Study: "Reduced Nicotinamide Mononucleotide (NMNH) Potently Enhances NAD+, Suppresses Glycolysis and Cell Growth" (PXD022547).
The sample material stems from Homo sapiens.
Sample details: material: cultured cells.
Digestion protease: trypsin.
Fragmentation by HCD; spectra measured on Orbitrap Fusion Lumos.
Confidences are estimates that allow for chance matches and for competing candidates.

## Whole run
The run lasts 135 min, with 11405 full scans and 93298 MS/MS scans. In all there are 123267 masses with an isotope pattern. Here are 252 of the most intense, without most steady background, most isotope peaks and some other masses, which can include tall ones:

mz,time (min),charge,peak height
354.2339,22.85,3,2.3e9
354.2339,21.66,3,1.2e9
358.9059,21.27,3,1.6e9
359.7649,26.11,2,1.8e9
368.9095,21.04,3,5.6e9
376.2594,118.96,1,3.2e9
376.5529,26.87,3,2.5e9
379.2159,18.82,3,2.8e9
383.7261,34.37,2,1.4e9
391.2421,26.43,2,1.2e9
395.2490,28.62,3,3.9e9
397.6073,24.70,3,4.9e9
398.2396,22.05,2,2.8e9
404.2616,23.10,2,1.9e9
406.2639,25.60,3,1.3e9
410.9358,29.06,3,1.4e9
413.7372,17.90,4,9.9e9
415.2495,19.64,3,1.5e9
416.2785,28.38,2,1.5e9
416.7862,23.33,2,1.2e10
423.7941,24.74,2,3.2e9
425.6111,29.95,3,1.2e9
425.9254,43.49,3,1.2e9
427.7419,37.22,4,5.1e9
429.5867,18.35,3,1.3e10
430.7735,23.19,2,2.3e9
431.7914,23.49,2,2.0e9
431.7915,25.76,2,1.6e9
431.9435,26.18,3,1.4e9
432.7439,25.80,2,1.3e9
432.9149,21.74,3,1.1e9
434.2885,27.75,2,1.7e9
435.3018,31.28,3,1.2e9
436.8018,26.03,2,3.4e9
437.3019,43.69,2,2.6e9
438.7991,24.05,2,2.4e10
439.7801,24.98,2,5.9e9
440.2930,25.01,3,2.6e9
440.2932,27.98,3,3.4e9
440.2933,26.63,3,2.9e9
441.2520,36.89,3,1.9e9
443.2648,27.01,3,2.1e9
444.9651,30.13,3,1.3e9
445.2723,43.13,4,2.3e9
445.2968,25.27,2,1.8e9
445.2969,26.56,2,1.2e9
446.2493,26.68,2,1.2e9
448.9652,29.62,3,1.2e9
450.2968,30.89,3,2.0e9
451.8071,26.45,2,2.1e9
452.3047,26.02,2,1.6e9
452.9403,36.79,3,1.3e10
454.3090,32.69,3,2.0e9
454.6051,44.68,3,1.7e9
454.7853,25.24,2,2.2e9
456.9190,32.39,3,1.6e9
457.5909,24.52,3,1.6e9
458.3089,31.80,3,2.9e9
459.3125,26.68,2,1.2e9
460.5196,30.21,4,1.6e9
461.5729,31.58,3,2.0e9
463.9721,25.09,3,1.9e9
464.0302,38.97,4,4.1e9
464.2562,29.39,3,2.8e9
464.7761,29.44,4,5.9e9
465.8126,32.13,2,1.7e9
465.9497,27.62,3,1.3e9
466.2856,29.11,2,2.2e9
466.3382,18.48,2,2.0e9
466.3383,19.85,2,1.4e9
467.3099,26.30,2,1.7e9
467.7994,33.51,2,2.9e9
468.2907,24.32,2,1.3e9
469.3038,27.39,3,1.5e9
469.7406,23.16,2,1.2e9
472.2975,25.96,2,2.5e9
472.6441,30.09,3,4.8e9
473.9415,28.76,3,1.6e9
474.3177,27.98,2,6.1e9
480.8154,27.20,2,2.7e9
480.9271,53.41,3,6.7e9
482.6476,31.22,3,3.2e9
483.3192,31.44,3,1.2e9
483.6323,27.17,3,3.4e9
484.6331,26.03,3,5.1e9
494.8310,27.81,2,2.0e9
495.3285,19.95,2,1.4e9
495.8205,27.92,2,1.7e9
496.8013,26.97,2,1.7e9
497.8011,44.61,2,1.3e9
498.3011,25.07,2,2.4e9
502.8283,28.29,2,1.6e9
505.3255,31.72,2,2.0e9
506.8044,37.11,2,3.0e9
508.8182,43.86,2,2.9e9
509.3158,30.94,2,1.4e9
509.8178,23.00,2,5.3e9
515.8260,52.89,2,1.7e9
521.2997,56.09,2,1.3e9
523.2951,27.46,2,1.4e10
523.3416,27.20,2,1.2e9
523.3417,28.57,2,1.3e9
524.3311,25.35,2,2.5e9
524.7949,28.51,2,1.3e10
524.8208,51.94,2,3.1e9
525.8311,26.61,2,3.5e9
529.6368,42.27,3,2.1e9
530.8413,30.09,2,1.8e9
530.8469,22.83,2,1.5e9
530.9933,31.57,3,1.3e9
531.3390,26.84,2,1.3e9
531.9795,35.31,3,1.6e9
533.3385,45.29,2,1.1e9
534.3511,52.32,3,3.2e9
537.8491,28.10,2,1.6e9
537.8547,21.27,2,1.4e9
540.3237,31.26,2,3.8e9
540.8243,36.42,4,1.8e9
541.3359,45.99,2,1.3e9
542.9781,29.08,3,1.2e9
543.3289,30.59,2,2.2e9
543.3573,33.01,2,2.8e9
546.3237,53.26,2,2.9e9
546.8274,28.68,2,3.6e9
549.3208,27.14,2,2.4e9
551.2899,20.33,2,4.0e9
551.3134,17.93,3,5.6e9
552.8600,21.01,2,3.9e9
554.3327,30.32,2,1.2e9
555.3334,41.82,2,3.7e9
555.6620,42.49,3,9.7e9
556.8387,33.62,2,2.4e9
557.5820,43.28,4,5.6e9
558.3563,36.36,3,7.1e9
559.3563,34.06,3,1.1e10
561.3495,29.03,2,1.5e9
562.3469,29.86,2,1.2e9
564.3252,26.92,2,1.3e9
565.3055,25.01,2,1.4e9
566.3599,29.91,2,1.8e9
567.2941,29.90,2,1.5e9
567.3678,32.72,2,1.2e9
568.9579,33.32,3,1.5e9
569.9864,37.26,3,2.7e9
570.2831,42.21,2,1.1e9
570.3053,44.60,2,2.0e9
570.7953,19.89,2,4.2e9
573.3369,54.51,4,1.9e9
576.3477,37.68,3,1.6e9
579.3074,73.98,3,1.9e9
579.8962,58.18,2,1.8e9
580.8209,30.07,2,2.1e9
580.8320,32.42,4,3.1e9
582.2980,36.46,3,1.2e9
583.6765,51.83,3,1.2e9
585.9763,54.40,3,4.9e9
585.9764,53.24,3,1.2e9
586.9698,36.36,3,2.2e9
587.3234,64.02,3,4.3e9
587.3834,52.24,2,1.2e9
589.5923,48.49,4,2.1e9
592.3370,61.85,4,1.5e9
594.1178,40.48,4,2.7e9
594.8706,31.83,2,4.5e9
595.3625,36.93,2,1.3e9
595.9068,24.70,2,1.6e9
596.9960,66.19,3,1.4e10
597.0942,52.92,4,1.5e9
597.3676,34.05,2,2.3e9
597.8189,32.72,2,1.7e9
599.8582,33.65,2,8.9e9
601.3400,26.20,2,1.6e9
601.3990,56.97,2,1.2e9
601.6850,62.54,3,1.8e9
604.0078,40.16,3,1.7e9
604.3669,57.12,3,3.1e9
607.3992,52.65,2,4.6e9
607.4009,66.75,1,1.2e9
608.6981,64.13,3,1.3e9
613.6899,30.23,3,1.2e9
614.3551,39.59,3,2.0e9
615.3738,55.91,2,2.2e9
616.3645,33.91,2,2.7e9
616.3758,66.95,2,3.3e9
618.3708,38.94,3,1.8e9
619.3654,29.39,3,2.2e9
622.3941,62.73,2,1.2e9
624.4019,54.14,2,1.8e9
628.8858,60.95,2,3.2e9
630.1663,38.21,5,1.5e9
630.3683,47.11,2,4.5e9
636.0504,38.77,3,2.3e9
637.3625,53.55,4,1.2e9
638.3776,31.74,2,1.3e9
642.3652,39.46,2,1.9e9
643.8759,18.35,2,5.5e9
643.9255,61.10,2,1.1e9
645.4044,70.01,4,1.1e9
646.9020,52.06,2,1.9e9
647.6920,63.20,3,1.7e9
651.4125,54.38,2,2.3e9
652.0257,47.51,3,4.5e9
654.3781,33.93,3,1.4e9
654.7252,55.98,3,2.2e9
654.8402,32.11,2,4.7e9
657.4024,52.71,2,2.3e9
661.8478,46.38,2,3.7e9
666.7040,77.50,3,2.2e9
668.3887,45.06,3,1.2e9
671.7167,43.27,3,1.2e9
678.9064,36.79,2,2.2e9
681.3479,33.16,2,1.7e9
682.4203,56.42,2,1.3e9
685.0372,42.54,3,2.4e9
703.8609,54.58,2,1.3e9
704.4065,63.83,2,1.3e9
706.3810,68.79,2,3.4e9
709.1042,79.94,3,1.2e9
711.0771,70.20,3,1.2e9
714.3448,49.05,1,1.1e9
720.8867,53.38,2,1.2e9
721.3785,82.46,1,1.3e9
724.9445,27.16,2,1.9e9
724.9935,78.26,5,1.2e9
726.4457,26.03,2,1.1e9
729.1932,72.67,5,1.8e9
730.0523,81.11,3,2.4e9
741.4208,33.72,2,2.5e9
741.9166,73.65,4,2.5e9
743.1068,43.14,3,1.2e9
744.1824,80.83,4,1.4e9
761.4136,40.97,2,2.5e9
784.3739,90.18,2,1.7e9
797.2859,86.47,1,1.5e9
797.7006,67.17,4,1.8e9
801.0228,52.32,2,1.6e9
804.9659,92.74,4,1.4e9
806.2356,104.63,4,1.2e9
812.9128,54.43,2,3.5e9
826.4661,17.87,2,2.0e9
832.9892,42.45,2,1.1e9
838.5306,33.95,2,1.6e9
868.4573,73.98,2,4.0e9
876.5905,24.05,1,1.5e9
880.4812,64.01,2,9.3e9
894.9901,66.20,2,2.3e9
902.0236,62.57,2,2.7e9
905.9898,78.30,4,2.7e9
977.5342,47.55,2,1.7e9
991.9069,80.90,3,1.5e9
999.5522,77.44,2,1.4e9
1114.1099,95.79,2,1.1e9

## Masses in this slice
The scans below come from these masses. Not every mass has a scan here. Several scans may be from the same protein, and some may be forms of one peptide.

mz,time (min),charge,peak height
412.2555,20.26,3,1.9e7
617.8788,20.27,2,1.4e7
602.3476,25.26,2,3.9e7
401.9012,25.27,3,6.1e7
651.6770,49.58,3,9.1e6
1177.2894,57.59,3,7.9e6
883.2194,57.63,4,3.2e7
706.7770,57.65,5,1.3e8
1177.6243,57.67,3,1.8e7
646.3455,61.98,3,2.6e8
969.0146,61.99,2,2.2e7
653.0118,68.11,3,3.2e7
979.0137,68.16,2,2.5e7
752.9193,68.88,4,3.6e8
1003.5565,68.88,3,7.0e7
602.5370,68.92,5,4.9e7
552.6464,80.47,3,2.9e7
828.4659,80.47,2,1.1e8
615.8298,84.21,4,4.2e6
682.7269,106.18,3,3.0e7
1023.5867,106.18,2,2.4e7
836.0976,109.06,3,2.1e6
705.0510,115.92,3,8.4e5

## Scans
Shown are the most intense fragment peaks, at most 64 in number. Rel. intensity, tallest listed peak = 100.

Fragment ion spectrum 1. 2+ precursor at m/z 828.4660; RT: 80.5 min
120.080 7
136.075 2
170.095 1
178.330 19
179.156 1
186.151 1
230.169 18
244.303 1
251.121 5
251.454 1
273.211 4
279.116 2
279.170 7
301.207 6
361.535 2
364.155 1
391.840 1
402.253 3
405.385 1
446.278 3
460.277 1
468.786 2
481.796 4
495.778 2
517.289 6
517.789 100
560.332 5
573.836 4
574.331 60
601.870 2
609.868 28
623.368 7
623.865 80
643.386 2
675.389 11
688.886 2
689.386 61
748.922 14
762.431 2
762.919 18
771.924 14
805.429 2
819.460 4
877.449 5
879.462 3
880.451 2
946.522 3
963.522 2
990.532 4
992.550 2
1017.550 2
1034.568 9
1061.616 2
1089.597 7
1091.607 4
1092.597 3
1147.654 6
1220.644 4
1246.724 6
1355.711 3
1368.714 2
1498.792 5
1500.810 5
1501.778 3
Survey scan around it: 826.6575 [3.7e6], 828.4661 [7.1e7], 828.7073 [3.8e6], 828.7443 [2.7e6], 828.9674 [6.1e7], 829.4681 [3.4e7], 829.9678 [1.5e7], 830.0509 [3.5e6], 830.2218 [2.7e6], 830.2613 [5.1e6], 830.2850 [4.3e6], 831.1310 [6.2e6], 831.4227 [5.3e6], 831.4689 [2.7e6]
Assignment: (tmt)-ATC(cam)K(tmt)DLVMFI (confident)
From: Adenylate kinase 2, mitochondrial (AK2, P54819)
Fragment assignments:
120.08  imm. F
230.17  cleaved tag
251.12  internal MF-CO
273.21  a1+
279.12  internal MF
279.17  y2+
301.21  b1+
402.25  b2+
517.79  b5++
574.33  b6++
623.87  b7++
689.39  b8++
762.92  b9++
819.46  p-H2O++
1017.55  b5-NH3+
1034.57  b5+
1147.65  b6+
1246.72  b7+
1355.71  y9+

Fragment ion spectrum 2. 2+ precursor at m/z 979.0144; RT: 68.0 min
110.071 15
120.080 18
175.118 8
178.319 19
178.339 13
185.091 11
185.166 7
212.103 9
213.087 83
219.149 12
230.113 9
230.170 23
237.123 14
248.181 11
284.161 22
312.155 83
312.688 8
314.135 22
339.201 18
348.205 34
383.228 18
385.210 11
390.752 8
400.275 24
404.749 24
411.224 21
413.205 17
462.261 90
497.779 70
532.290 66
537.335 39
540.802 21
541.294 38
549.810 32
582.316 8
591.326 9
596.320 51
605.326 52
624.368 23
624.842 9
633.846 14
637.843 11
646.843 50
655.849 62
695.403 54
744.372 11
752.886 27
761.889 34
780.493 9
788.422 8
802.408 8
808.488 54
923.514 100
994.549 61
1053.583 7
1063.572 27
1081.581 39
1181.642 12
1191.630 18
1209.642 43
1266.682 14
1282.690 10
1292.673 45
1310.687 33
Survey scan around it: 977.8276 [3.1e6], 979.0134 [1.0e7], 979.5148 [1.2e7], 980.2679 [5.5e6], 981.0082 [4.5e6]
Assignment: (tmt)-GIHSAIDASQTPDVVFA (confident)
From: Adenylate kinase 2, mitochondrial (AK2, P54819)
Fragment assignments:
110.07  imm. H
120.08  imm. F
185.09  internal PD-CO
212.10  internal QT-H2O
213.09  internal PD
230.11  internal QT
230.17  cleaved tag
237.12  y2+
312.16  internal PDV
314.14  internal TPD
400.28  b2+
411.22  internal PDVV
413.21  internal TPDV
497.78  b8++
532.29  b9-H2O++
537.34  b3+
541.29  b9++
596.32  b10-H2O++
605.33  b10++
624.37  b4+
646.84  b11-H2O++
655.85  b11++
695.40  b5+
752.89  b13-H2O++
761.89  b13++
780.49  a6+
808.49  b6+
923.51  b7+
994.55  b8+
1053.58  a9+
1063.57  b9-H2O+
1081.58  b9+
1181.64  a10+
1191.63  b10-H2O+
1209.64  b10+
1282.69  a11+
1292.67  b11-H2O+
1310.69  b11+

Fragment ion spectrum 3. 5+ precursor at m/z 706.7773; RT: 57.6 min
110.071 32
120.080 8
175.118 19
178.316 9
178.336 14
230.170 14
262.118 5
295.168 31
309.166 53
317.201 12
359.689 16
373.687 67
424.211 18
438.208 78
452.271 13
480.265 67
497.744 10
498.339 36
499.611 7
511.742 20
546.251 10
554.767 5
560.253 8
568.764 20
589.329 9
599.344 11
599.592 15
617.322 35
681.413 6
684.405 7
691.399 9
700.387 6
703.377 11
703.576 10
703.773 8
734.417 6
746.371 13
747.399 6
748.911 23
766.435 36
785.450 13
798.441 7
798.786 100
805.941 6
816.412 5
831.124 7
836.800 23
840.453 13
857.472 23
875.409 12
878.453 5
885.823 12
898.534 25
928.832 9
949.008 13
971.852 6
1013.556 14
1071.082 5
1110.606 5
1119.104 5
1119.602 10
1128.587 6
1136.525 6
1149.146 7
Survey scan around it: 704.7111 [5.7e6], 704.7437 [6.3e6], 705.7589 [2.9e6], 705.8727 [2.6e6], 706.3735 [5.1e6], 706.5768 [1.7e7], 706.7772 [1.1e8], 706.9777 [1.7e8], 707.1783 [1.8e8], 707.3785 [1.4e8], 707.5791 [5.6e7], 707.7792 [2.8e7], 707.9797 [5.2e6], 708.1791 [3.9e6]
Assignment: (tmt)-SYHEEFNPPK(tmt)EPMK(tmt)DDITGEPLIR (confident)
From: Adenylate kinase 2, mitochondrial (AK2, P54819)
Fragment assignments:
110.07  imm. H
120.08  imm. F
175.12  y1+
230.17  cleaved tag
262.12  internal FN
309.17  b3++
317.20  b1+
373.69  b4++
438.21  b5++
452.27  a2+
480.27  b2+
498.34  y4+
511.74  b6++
560.25  b7-NH3++
568.76  b7++
589.33  a3+
617.32  b3+
681.41  internal PPK(tmt)E
684.41  y6+
703.38  p-NH3^5
703.58  p-NH3^5 13C
703.77  p-NH3^5 13C2
734.42  y11-H2O++
746.37  b4+
766.44  y16+++
785.45  y7+
798.79  y17+++
816.41  internal PMK(tmt)DD
836.80  y18+++
857.47  y13++
875.41  b5+
885.82  y19+++
898.53  y8+
928.83  y20+++
971.85  y21+++
1013.56  y9+
1128.59  y10+
1136.53  b7+
1149.15  y16++

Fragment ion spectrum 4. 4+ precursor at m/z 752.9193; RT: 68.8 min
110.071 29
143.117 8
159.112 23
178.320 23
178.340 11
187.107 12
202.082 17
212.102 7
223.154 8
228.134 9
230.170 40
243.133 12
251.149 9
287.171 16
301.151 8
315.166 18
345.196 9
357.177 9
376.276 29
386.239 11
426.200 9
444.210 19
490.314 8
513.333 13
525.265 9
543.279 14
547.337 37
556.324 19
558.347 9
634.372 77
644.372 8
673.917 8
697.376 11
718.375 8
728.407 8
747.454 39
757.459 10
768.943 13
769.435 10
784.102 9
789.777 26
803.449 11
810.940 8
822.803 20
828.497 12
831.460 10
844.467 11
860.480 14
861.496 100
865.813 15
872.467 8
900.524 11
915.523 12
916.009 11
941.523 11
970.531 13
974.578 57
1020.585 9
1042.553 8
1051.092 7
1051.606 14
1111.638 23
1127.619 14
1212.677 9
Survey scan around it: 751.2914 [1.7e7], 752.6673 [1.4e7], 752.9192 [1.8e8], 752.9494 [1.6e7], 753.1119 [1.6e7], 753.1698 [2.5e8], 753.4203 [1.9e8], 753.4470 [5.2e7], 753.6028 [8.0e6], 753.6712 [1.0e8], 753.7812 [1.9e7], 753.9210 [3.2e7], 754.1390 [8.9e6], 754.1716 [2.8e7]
Assignment: VSGGLEVLAEK(tmt)C(cam)PNLTHLNLSGNK(tmt) (confident)
From: Acidic leucine-rich nuclear phosphoprotein 32 family member A (ANP32A, P39687)
Fragment assignments:
110.07  imm. H
159.11  a2+
187.11  b2+
202.08  internal SGG
212.10  internal PN
223.15  internal HL-CO
228.13  internal NL
230.17  cleaved tag
243.13  internal LE
251.15  internal HL
301.15  b4+
315.17  internal NLS
357.18  internal GGLE
376.28  y1+
490.31  y2+
525.27  b6-H2O+
543.28  b6+
547.34  y3+
556.32  y8++
558.35  internal AEK(tmt)
634.37  y4+
718.38  internal AEK(tmt)C(cam)
728.41  y15+++
747.45  y5+
768.94  y12++
789.78  y17+++
822.80  y18+++
844.47  y6-NH3+
861.50  y6+
865.81  y19+++
941.52  y22+++
970.53  y23+++
974.58  y7+
1111.64  y8+
1127.62  y16++
1212.68  y9+

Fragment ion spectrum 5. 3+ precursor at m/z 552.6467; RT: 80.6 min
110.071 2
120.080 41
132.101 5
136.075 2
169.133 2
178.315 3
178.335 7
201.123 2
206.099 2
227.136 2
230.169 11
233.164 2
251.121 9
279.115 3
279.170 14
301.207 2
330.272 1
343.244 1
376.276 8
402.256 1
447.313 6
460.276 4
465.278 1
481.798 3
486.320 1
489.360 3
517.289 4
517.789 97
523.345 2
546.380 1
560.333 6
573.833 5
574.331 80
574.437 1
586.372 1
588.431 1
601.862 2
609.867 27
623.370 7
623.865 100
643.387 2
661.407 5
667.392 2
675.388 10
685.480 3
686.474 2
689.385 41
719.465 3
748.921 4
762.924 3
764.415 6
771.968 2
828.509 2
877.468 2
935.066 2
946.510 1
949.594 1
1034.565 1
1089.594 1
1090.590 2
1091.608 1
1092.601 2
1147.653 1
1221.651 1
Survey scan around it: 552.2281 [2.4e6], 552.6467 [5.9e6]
The same neutral mass as scan 1, in a different charge state and at about the same time. The peaks in common include scan 1's b5+, b5++, b6+, b6++, b7++, b8++, b9++ and y2+.
Assignment: (tmt)-ATC(cam)K(tmt)DLVMFI (confident)
From: Adenylate kinase 2, mitochondrial (AK2, P54819)
Fragment assignments:
120.08  imm. F
132.10  y1+
230.17  cleaved tag
251.12  internal MF-CO
279.12  internal MF
279.17  y2+
301.21  b1+
402.26  b2+
460.28  b4++
517.79  b5++
574.33  b6++
586.37  internal K(tmt)DL
623.87  b7++
689.39  b8++
762.92  b9++
1034.57  b5+
1147.65  b6+

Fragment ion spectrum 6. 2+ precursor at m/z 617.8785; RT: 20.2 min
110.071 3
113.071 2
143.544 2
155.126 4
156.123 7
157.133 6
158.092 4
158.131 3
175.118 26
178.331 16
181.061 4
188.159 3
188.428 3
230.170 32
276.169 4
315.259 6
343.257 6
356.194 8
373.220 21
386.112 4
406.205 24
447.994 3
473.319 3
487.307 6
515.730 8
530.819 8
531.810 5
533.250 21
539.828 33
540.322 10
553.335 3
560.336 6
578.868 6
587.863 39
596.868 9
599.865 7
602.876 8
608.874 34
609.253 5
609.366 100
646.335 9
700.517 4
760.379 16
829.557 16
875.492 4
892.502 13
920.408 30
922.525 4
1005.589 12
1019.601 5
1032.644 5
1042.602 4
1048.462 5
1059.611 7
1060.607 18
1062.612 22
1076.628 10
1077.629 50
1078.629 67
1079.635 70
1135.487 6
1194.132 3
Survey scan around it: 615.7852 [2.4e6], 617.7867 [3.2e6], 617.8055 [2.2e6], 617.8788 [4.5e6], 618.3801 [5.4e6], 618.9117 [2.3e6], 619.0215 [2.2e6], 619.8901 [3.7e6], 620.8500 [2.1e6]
Assignment: (tmt)-IK(tmt)EGSSR (leaning) or (tmt)-LK(tmt)EGSSR (doubtful)
From: Peptidyl-prolyl cis-trans isomerase E (PPIE, Q9UNP9) (or a close relative)
Fragment assignments, taking the likeliest candidate:
158.09  y1-NH3+
175.12  y1+
230.17  cleaved tag
315.26  a1+
343.26  b1+
406.21  y4+
487.31  b5++
530.82  b6++
608.87  p-H2O++
609.37  p-NH3++
700.52  b2+
829.56  b3+
875.49  y6-NH3+
892.50  y6+

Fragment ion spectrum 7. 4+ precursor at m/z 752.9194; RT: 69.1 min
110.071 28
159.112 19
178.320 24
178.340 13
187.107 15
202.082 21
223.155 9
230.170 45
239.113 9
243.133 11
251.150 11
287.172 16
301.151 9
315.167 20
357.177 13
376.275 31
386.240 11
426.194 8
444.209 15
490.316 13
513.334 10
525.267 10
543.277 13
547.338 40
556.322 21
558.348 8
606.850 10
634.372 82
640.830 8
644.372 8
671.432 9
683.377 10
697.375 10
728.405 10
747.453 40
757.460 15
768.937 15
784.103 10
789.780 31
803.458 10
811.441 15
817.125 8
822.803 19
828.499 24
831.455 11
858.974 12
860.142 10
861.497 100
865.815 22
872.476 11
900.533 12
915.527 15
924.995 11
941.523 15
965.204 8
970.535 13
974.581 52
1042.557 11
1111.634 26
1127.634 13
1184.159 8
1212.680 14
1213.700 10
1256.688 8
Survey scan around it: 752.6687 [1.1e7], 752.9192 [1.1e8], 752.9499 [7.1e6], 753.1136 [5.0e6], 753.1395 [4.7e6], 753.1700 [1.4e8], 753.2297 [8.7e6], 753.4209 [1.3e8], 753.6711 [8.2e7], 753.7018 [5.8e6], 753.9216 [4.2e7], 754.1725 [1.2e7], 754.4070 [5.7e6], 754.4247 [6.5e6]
The same precursor as scan 4 and at about the same time. The peaks in common include scan 4's y12++, y15+++, y16++, y17+++, y18+++, y19+++, y22+++ and y23+++.
Assignment: VSGGLEVLAEK(tmt)C(cam)PNLTHLNLSGNK(tmt) (confident)
From: Acidic leucine-rich nuclear phosphoprotein 32 family member A (ANP32A, P39687)
Fragment assignments:
110.07  imm. H
159.11  a2+
187.11  b2+
202.08  internal SGG
223.16  internal HL-CO
230.17  cleaved tag
239.11  internal TH
243.13  internal LE
251.15  internal HL
301.15  b4+
315.17  internal NLS
357.18  internal GGLE
376.28  y1+
490.32  y2+
525.27  b6-H2O+
543.28  b6+
547.34  y3+
556.32  y8++
558.35  internal AEK(tmt)
606.85  y9++
634.37  y4+
671.43  internal LAEK(tmt)
728.41  y15+++
747.45  y5+
768.94  y12++
789.78  y17+++
822.80  y18+++
861.50  y6+
865.82  y19+++
941.52  y22+++
970.54  y23+++
974.58  y7+
1111.63  y8+
1127.63  y16++
1184.16  y17++
1212.68  y9+

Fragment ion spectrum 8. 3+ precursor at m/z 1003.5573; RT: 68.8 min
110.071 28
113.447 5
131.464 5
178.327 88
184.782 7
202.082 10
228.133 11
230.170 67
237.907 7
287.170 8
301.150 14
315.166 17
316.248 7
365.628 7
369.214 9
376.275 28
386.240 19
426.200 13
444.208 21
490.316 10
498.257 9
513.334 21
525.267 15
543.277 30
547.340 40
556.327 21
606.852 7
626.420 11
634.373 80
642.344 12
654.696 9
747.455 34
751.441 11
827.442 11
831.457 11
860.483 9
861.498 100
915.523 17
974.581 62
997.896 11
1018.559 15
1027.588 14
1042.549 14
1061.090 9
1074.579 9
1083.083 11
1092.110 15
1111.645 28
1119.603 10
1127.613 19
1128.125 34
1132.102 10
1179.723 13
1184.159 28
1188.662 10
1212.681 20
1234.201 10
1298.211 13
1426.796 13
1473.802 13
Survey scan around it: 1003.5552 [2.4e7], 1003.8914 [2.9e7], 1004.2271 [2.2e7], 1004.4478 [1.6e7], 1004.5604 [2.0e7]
Same neutral mass as scan 7, at another charge and at about the same time. The peaks in common include scan 7's y6+, y7+, y8+, y8++, y9+, y9++, y16++ and y17++.
Assignment: VSGGLEVLAEK(tmt)C(cam)PNLTHLNLSGNK(tmt) (confident)
From: Acidic leucine-rich nuclear phosphoprotein 32 family member A (ANP32A, P39687)
Fragment assignments:
110.07  imm. H
202.08  internal SGG
228.13  internal NL
230.17  cleaved tag
301.15  b4+
315.17  internal NLS
376.28  y1+
490.32  y2+
525.27  b6-H2O+
543.28  b6+
547.34  y3+
556.33  y8++
606.85  y9++
634.37  y4+
642.34  b7+
747.46  y5+
861.50  y6+
974.58  y7+
997.90  p-NH3+++
1018.56  y14-H2O++
1027.59  y14++
1074.58  b18++
1083.08  y15-H2O++
1092.11  y15++
1111.65  y8+
1127.61  y16++
1184.16  y17++
1212.68  y9+
1298.21  y19++

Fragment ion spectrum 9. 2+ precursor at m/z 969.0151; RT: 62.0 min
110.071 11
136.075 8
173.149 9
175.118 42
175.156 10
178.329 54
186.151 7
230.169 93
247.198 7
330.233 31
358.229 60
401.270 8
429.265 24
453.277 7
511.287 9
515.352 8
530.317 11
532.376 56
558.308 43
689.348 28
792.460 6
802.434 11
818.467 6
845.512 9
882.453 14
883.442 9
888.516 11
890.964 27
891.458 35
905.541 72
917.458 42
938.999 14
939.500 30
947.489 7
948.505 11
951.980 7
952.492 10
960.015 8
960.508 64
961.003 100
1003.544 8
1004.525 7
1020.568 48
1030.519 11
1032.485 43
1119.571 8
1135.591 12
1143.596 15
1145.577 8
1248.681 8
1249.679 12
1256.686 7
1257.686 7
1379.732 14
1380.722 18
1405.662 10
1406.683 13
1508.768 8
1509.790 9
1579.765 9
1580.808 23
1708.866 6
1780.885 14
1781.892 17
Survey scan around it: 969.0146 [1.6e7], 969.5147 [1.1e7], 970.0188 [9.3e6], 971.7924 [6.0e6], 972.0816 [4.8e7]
Assignment: (tmt)-QAEMLDDLMEK(tmt)R (confident)
From: Adenylate kinase 2, mitochondrial (AK2, P54819)
Fragment assignments:
175.12  y1+
230.17  cleaved tag
330.23  a1+
358.23  b1+
401.27  a2+
429.27  b2+
515.35  y2-NH3+
530.32  a3+
532.38  y2+
558.31  b3+
689.35  b4+
792.46  y4+
802.43  b5+
888.52  y5-NH3+
905.54  y5+
917.46  b6+
960.02  p-H2O++
960.51  p-NH3++
961.00  p-NH3++ 13C
1003.54  y6-NH3+
1020.57  y6+
1032.49  b7+
1135.59  y7+
1145.58  b8+
1248.68  y8+
1249.68  y8+ 13C
1379.73  y9+
1405.66  b10+
1508.77  y10+

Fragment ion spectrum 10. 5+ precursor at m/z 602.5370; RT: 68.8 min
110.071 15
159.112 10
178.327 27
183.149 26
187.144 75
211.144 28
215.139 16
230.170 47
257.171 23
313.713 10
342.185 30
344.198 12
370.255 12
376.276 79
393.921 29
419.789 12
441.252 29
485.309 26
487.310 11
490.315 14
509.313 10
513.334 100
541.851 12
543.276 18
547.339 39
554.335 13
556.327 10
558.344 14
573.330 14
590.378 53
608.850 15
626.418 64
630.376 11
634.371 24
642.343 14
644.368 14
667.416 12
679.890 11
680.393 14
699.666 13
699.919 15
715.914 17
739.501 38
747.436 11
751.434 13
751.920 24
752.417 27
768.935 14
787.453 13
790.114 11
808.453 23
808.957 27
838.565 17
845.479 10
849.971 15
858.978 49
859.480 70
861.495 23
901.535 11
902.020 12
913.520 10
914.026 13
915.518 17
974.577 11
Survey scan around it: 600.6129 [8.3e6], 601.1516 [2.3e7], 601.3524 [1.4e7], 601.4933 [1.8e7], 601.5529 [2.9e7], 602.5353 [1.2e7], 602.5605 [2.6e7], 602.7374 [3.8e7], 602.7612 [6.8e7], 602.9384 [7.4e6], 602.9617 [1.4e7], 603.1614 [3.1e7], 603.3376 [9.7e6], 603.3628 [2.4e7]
Same neutral mass as scan 7, at another charge and at about the same time. Recurring here: that scan's y1+, y2+, y3+, y4+, y6+, y7+, y8++ and y12++.
Assignment: VSGGLEVLAEK(tmt)C(cam)PNLTHLNLSGNK(tmt) (fairly confident)
From: Acidic leucine-rich nuclear phosphoprotein 32 family member A (ANP32A, P39687)
Fragment assignments:
110.07  imm. H
159.11  a2+
230.17  cleaved tag
376.28  y1+
490.32  y2+
543.28  b6+
547.34  y3+
556.33  y8++
634.37  y4+
642.34  b7+
768.94  y12++
808.45  b9-H2O+
861.50  y6+
974.58  y7+

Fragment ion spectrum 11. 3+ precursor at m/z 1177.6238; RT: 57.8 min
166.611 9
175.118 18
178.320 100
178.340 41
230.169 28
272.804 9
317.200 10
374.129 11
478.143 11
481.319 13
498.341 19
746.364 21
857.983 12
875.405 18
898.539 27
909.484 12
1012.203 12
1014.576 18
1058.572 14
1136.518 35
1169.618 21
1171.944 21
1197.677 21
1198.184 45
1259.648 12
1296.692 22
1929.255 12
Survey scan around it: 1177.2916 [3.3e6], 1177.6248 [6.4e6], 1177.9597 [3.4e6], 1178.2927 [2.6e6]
Assignment: (tmt)-SYHEEFNPPK(tmt)EPMK(tmt)DDITGEPLIR picked at isotope +1 (fairly confident)
From: Adenylate kinase 2, mitochondrial (AK2, P54819)
Fragment assignments:
175.12  y1+
230.17  cleaved tag
317.20  b1+
481.32  y4-NH3+
498.34  y4+
746.36  b4+
875.41  b5+
898.54  y8+
1136.52  b7+
1197.68  y17++
1198.18  y17++ 13C

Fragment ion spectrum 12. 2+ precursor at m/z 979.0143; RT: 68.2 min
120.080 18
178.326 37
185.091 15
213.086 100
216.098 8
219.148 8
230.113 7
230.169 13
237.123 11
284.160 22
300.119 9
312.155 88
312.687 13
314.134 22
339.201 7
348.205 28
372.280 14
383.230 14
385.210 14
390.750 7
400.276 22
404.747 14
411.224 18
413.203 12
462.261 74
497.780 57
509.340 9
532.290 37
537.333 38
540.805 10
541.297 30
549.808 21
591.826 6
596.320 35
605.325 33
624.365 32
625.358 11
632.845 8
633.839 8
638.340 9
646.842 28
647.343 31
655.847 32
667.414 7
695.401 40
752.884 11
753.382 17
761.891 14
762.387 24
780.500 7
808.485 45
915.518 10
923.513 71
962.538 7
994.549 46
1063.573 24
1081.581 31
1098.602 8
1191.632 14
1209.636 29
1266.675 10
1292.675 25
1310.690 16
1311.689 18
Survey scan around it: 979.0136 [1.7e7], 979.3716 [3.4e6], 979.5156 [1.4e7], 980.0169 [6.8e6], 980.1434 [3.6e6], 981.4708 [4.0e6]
Same precursor as scan 2 and at about the same time. Shared peaks include scan 2's b9+, b9++, b10+, b10++, b11+, b11++, b13++ and y2+.
Assignment: (tmt)-GIHSAIDASQTPDVVFA (confident)
From: Adenylate kinase 2, mitochondrial (AK2, P54819)
Fragment assignments:
120.08  imm. F
185.09  internal PD-CO
213.09  internal PD
216.10  internal SQ
230.11  internal QT
230.17  cleaved tag
237.12  y2+
312.16  internal PDV
314.13  internal TPD
372.28  a2+
400.28  b2+
411.22  internal PDVV
413.20  internal TPDV
497.78  b8++
509.34  a3+
532.29  b9-H2O++
537.33  b3+
541.30  b9++
596.32  b10-H2O++
605.33  b10++
624.37  b4+
646.84  b11-H2O++
647.34  y6+
655.85  b11++
695.40  b5+
752.88  b13-H2O++
753.38  b13-NH3++
761.89  b13++
762.39  b13++ 13C
808.49  b6+
923.51  b7+
994.55  b8+
1063.57  b9-H2O+
1081.58  b9+
1191.63  b10-H2O+
1209.64  b10+
1292.68  b11-H2O+
1310.69  b11+
1311.69  b11+ 13C

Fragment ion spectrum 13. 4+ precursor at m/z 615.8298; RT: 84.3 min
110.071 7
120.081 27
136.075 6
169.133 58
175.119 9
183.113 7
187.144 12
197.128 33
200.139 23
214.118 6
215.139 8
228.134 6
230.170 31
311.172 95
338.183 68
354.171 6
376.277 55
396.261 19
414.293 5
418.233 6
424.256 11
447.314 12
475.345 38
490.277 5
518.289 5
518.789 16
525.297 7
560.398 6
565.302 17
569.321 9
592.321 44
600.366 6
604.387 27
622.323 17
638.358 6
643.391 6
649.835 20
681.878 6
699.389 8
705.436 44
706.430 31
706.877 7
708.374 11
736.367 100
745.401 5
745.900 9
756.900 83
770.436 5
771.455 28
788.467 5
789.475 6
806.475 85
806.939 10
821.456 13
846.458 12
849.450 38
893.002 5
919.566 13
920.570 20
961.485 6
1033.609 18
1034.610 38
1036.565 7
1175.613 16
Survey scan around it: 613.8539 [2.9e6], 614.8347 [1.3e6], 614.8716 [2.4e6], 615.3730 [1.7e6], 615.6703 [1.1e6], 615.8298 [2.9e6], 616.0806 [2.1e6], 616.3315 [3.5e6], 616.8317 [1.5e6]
Assignment: (tmt)-MGFGNLVTLDFPK(tmt)EDYR (confident)
From: Serine/threonine-protein kinase TAO3 (TAOK3, Q9H2K8)
Fragment assignments:
120.08  imm. F
136.08  imm. Y
175.12  y1+
230.17  cleaved tag
338.18  y2+
418.23  b2+
518.79  y6++
565.30  b3+
592.32  y7++
622.32  b4+
649.84  y8++
699.39  internal PK(tmt)ED
708.37  a5+
736.37  b5+
756.90  y10++
821.46  a6+
849.45  b6+
1036.57  y6+

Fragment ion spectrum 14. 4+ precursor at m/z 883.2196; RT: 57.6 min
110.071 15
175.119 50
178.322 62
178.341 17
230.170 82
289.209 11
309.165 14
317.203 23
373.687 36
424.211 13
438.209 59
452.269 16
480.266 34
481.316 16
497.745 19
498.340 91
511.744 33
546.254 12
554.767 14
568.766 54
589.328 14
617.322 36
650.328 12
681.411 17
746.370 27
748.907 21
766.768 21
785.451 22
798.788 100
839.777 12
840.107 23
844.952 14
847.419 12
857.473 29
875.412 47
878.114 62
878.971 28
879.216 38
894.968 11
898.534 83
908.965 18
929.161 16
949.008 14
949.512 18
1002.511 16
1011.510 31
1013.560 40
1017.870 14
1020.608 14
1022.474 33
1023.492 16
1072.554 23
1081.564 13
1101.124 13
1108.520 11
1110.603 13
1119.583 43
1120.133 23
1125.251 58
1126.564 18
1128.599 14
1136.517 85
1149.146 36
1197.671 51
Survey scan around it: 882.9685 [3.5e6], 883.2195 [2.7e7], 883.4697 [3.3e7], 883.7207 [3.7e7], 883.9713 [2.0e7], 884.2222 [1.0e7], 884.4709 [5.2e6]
Same neutral mass as scan 3, in a different charge state and at about the same time. Shared peaks include that scan's y4+, y7+, y8+, y9+, y10+, y13++, y16++ and y17+++.
Assignment: (tmt)-SYHEEFNPPK(tmt)EPMK(tmt)DDITGEPLIR (confident)
From: Adenylate kinase 2, mitochondrial (AK2, P54819)
Fragment assignments:
110.07  imm. H
175.12  y1+
230.17  cleaved tag
289.21  a1+
309.17  b3++
317.20  b1+
373.69  b4++
438.21  b5++
452.27  a2+
480.27  b2+
481.32  y4-NH3+
498.34  y4+
511.74  b6++
568.77  b7++
589.33  a3+
617.32  b3+
681.41  internal PPK(tmt)E
746.37  b4+
785.45  y7+
798.79  y17+++
839.78  b15+++
840.11  b15+++ 13C
847.42  a5+
857.47  y13++
875.41  b5+
878.11  b16+++
878.97  p-NH3++++
879.22  p-NH3++++ 13C
898.53  y8+
908.97  b11++
1011.51  b20+++
1013.56  y9+
1022.47  b6+
1081.56  b22+++
1108.52  a7+
1128.60  y10+
1136.52  b7+
1149.15  y16++
1197.67  y17++

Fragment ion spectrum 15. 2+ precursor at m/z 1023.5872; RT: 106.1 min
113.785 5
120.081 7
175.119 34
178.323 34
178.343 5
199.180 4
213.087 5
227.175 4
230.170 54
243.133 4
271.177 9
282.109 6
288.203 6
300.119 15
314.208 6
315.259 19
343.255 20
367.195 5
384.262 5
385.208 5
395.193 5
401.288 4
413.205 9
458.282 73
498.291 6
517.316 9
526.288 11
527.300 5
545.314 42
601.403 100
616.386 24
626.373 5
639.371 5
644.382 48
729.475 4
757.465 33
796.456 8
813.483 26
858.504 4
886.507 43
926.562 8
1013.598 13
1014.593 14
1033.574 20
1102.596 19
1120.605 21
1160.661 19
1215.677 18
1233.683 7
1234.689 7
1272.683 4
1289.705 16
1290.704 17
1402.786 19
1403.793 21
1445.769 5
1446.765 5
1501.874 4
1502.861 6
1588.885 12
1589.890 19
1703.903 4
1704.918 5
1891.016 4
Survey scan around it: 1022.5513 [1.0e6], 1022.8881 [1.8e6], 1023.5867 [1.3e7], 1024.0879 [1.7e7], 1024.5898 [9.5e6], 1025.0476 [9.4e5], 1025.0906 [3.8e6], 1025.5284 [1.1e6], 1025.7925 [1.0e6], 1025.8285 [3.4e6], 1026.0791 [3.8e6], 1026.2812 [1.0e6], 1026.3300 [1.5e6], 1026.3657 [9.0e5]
Assignment: (tmt)-LDSVIEFSIPDSLLIR (confident)
From: Adenylate kinase 2, mitochondrial (AK2, P54819)
Fragment assignments:
120.08  imm. F
175.12  y1+
199.18  internal LL-CO
213.09  internal PD
227.18  internal LL
230.17  cleaved tag
243.13  internal IE
271.18  y2-NH3+
282.11  internal PDS-H2O
288.20  y2+
300.12  internal PDS
314.21  internal SLL
315.26  a1+
343.26  b1+
384.26  y3-NH3+
401.29  y3+
413.21  internal SIPD
458.28  b2+
498.29  y9-H2O++
517.32  a3+
526.29  internal PDSLL
527.30  b3-H2O+
545.31  b3+
601.40  y5+
616.39  a4+
626.37  b4-H2O+
639.37  internal PDSLLI
644.38  b4+
729.48  a5+
757.47  b5+
796.46  y7-NH3+
813.48  y7+
886.51  b6+
926.56  y8+
1013.60  y9+
1014.59  p-H2O++
1033.57  b7+
1102.60  b8-H2O+
1120.61  b8+
1160.66  y10+
1215.68  b9-H2O+
1233.68  b9+
1234.69  b9+ 13C
1272.68  y11-NH3+
1289.71  y11+
1290.70  y11+ 13C
1402.79  y12+
1403.79  y12+ 13C
1445.77  b11+
1446.77  b11+ 13C
1501.87  y13+
1588.89  y14+
1589.89  y14+ 13C
1703.90  y15+
1704.92  y15+ 13C

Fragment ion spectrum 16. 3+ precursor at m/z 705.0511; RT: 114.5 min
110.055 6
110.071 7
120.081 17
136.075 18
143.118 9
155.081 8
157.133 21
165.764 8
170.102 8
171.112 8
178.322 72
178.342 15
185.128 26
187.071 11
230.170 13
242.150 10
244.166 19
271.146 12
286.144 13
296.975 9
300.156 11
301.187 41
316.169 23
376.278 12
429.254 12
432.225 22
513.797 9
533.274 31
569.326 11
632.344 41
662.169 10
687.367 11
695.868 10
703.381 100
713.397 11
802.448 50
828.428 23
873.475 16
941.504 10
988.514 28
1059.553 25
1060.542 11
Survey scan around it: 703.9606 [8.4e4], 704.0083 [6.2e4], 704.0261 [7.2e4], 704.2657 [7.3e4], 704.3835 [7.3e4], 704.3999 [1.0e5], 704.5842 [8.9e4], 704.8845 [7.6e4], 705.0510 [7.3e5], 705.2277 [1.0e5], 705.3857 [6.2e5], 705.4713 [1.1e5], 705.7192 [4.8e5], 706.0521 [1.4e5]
Assignment: no reliable match

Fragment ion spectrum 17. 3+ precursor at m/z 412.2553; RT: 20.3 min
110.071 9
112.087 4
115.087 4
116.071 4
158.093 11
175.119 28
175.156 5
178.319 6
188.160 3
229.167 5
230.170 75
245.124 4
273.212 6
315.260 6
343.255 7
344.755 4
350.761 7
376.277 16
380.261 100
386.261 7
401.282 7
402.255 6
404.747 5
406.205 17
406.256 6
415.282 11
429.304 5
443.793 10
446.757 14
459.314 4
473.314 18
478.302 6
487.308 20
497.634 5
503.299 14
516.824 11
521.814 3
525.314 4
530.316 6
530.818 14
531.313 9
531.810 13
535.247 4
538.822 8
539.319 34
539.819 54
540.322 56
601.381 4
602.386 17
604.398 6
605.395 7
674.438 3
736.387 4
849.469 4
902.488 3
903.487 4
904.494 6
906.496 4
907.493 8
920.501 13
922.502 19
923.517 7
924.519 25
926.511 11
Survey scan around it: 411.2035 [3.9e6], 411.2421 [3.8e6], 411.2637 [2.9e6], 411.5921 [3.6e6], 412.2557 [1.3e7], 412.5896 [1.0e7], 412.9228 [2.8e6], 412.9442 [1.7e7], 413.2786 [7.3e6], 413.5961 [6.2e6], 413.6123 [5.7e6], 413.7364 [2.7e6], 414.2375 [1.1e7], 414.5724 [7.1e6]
Assignment: (tmt)-IK(tmt)EGSSR (fairly confident) or (tmt)-LK(tmt)EGSSR (doubtful)
From: Peptidyl-prolyl cis-trans isomerase E (PPIE, Q9UNP9) (or a close relative)
Fragment assignments, taking the likeliest candidate:
112.09  imm. R-NH3
158.09  y1-NH3+
175.12  y1+
230.17  cleaved tag
245.12  y2-NH3+
315.26  a1+
343.26  b1+
350.76  b2++
406.21  y4+
406.26  p-H2O+++
415.28  b3++
443.79  b4++
446.76  y6++
478.30  b5-H2O++
487.31  b5++
535.25  y5+

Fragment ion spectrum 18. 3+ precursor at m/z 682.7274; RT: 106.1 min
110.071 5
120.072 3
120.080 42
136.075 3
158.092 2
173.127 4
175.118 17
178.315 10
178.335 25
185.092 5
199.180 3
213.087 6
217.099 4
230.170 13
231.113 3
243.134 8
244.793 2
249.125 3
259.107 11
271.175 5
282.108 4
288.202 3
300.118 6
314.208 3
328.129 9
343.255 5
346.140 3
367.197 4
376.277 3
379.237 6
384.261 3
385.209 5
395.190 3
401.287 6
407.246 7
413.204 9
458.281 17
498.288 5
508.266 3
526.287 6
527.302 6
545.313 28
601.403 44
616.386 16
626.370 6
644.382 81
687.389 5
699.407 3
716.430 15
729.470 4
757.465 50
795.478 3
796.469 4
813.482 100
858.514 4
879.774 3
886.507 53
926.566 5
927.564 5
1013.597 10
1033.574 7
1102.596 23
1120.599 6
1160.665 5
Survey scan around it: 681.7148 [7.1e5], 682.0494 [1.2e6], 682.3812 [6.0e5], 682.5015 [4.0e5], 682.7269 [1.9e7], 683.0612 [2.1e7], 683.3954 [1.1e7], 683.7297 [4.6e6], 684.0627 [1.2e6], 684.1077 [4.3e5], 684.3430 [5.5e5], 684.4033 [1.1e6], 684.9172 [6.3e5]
Same neutral mass as scan 15, at another charge and at about the same time. The peaks in common include that scan's y1+, y2+, y3+, y5+, y7+, y8+, y9+ and y10+.
Assignment: (tmt)-LDSVIEFSIPDSLLIR (confident)
From: Adenylate kinase 2, mitochondrial (AK2, P54819)
Fragment assignments:
120.08  imm. F
158.09  y1-NH3+
175.12  y1+
185.09  internal PD-CO
213.09  internal PD
230.17  cleaved tag
243.13  internal IE
271.18  y2-NH3+
282.11  internal PDS-H2O
288.20  y2+
300.12  internal PDS
314.21  internal SLL
343.26  b1+
384.26  y3-NH3+
401.29  y3+
407.25  y7++
413.20  internal SIPD
458.28  b2+
526.29  internal PDSLL
527.30  b3-H2O+
545.31  b3+
601.40  y5+
616.39  a4+
626.37  b4-H2O+
644.38  b4+
699.41  y6-NH3+
716.43  y6+
729.47  a5+
757.47  b5+
795.48  y7-H2O+
813.48  y7+
858.51  a6+
886.51  b6+
926.57  y8+
927.56  y8+ 13C
1013.60  y9+
1033.57  b7+
1102.60  b8-H2O+
1120.60  b8+
1160.67  y10+

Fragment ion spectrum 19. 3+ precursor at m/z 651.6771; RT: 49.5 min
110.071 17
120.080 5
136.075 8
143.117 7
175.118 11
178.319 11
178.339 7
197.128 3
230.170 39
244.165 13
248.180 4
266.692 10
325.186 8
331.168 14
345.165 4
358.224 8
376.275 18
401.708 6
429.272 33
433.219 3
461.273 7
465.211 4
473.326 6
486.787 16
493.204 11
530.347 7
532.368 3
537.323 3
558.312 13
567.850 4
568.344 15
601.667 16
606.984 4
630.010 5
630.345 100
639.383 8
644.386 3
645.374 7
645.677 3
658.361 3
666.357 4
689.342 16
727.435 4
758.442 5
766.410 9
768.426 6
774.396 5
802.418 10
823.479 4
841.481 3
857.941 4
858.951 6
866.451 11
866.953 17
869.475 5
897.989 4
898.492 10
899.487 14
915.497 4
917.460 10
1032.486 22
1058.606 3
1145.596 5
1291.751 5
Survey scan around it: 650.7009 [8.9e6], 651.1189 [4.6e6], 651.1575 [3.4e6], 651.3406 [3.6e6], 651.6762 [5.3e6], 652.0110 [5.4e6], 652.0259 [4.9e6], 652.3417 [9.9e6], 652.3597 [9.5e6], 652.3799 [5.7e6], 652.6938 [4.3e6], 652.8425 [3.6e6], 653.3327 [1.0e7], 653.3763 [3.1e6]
Compared with scan 9, this peptide measures about 15.99 Da heavier. Shared peaks include scan 9's b2+, b3+, b4+, b5+, b6+, b7+, y1+ and y2+.
Assignment: (tmt)-QAEMLDDLM(ox)EK(tmt)R (confident)
From: Adenylate kinase 2, mitochondrial (AK2, P54819)
Fragment assignments:
175.12  y1+
230.17  cleaved tag
266.69  y2++
358.22  b1+
429.27  b2+
461.27  y5++
532.37  y2+
558.31  b3+
630.35  p-CH4SO+++
644.39  y3-NH3+
645.68  p-H2O+++
689.34  b4+
802.42  b5+
917.46  b6+
1032.49  b7+

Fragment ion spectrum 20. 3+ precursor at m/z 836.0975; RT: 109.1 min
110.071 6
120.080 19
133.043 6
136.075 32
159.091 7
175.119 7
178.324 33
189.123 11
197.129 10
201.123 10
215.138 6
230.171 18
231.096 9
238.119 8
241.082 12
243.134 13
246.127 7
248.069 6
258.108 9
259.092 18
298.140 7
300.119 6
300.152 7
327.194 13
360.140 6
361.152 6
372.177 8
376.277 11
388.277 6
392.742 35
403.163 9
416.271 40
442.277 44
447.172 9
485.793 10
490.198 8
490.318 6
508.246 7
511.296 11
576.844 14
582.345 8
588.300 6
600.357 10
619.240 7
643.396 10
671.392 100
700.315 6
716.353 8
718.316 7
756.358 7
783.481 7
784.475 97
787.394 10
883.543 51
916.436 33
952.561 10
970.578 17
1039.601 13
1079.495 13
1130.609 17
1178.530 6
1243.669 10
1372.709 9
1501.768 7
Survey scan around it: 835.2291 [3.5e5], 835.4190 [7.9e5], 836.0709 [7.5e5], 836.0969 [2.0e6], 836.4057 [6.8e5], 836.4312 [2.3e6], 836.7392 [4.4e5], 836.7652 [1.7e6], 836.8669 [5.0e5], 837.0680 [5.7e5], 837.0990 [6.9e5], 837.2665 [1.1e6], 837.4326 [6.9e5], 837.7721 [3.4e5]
Assignment: (tmt)-SVPSAIVSC(cam)LEEVSALSTEELG (confident)
From: Little elongation complex subunit 1 (ICE1, Q9Y2F5)
Fragment assignments:
133.04  imm. C(cam)
189.12  y2+
197.13  internal VP
201.12  internal LS
215.14  internal LE-CO
230.17  cleaved tag
231.10  internal TE
241.08  internal EE-H2O
243.13  internal LE
248.07  internal SC(cam)
259.09  internal EE
300.15  y3-H2O+
360.14  internal TEE
361.15  internal SC(cam)L
372.18  internal LEE
388.28  a2+
403.16  internal C(cam)LE
416.27  b2+
447.17  internal STEE
490.20  internal SC(cam)LE
582.35  b4-H2O+
600.36  b4+
643.40  a5+
671.39  b5+
784.48  b6+
883.54  b7+
952.56  b8-H2O+
970.58  b8+
1130.61  b9+
1243.67  b10+
1372.71  b11+
1501.77  b12+

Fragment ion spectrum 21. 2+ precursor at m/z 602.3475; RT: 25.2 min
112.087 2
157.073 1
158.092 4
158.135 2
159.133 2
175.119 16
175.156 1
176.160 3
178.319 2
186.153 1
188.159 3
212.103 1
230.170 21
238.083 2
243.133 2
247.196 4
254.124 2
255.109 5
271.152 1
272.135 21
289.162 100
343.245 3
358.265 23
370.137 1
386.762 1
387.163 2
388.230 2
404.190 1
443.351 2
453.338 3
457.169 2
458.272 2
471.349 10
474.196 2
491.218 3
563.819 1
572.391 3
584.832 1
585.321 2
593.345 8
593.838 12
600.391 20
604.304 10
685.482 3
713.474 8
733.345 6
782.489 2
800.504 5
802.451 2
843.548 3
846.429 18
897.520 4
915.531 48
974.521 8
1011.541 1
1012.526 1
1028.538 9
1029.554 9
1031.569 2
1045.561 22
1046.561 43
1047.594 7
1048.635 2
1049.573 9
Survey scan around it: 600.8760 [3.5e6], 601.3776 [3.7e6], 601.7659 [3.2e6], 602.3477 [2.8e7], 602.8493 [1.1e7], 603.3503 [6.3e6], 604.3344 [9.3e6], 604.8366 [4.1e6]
Assignment: (tmt)-KLELSDNR (fairly confident)
From: Acidic leucine-rich nuclear phosphoprotein 32 family member A (ANP32A, P39687)
Fragment assignments:
112.09  imm. R-NH3
158.09  y1-NH3+
175.12  y1+
230.17  cleaved tag
243.13  internal LE
271.15  y2-H2O+
272.14  y2-NH3+
289.16  y2+
358.27  b1+
387.16  y3-NH3+
404.19  y3+
443.35  a2+
453.34  b2-H2O+
458.27  b6++
471.35  b2+
474.20  y4-NH3+
491.22  y4+
572.39  a3+
593.35  p-H2O++
593.84  p-NH3++
600.39  b3+
604.30  y5+
685.48  a4+
713.47  b4+
733.35  y6+
782.49  b5-H2O+
800.50  b5+
846.43  y7+
897.52  b6-H2O+
915.53  b6+

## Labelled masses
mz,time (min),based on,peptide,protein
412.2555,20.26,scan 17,(tmt)-IK(tmt)EGSSR,PPIE (or a close relative)
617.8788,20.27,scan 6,(tmt)-IK(tmt)EGSSR (I or L uncertain),PPIE (or a close relative)
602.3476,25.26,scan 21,(tmt)-KLELSDNR,ANP32A
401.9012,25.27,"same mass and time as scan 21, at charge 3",(tmt)-KLELSDNR,ANP32A
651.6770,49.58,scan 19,(tmt)-QAEMLDDLM(ox)EK(tmt)R,AK2
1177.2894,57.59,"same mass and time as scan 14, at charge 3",(tmt)-SYHEEFNPPK(tmt)EPMK(tmt)DDITGEPLIR,AK2
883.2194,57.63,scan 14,(tmt)-SYHEEFNPPK(tmt)EPMK(tmt)DDITGEPLIR,AK2
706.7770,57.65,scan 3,(tmt)-SYHEEFNPPK(tmt)EPMK(tmt)DDITGEPLIR,AK2
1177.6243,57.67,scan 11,(tmt)-SYHEEFNPPK(tmt)EPMK(tmt)DDITGEPLIR picked at isotope +1,AK2
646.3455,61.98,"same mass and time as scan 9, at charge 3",(tmt)-QAEMLDDLMEK(tmt)R,AK2
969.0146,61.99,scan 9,(tmt)-QAEMLDDLMEK(tmt)R,AK2
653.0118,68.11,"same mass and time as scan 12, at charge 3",(tmt)-GIHSAIDASQTPDVVFA,AK2
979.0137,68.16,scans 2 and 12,(tmt)-GIHSAIDASQTPDVVFA,AK2
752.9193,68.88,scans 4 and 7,VSGGLEVLAEK(tmt)C(cam)PNLTHLNLSGNK(tmt),ANP32A
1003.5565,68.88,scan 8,VSGGLEVLAEK(tmt)C(cam)PNLTHLNLSGNK(tmt),ANP32A
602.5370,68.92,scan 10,VSGGLEVLAEK(tmt)C(cam)PNLTHLNLSGNK(tmt),ANP32A
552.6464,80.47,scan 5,(tmt)-ATC(cam)K(tmt)DLVMFI,AK2
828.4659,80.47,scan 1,(tmt)-ATC(cam)K(tmt)DLVMFI,AK2
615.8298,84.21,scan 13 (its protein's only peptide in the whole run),(tmt)-MGFGNLVTLDFPK(tmt)EDYR,TAOK3 (rests on one peptide)
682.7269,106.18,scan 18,(tmt)-LDSVIEFSIPDSLLIR,AK2
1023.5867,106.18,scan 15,(tmt)-LDSVIEFSIPDSLLIR,AK2
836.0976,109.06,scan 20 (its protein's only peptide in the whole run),(tmt)-SVPSAIVSC(cam)LEEVSALSTEELG,ICE1 (rests on one peptide)
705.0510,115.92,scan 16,no label,-

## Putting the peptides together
- Scans 1, 2, 3, 5, 9, 11, 12, 14, 15, 18 and 19: 5 peptides of Adenylate kinase 2, mitochondrial (AK2, P54819). These scans cover residues 107-118, 122-137, 151-174, 205-221 and 230-239 of its 239 residues.
- Scans 4, 7, 8, 10 and 21: 2 peptides of Acidic leucine-rich nuclear phosphoprotein 32 family member A (ANP32A, P39687). These scans cover residues 68-99 of its 249 residues.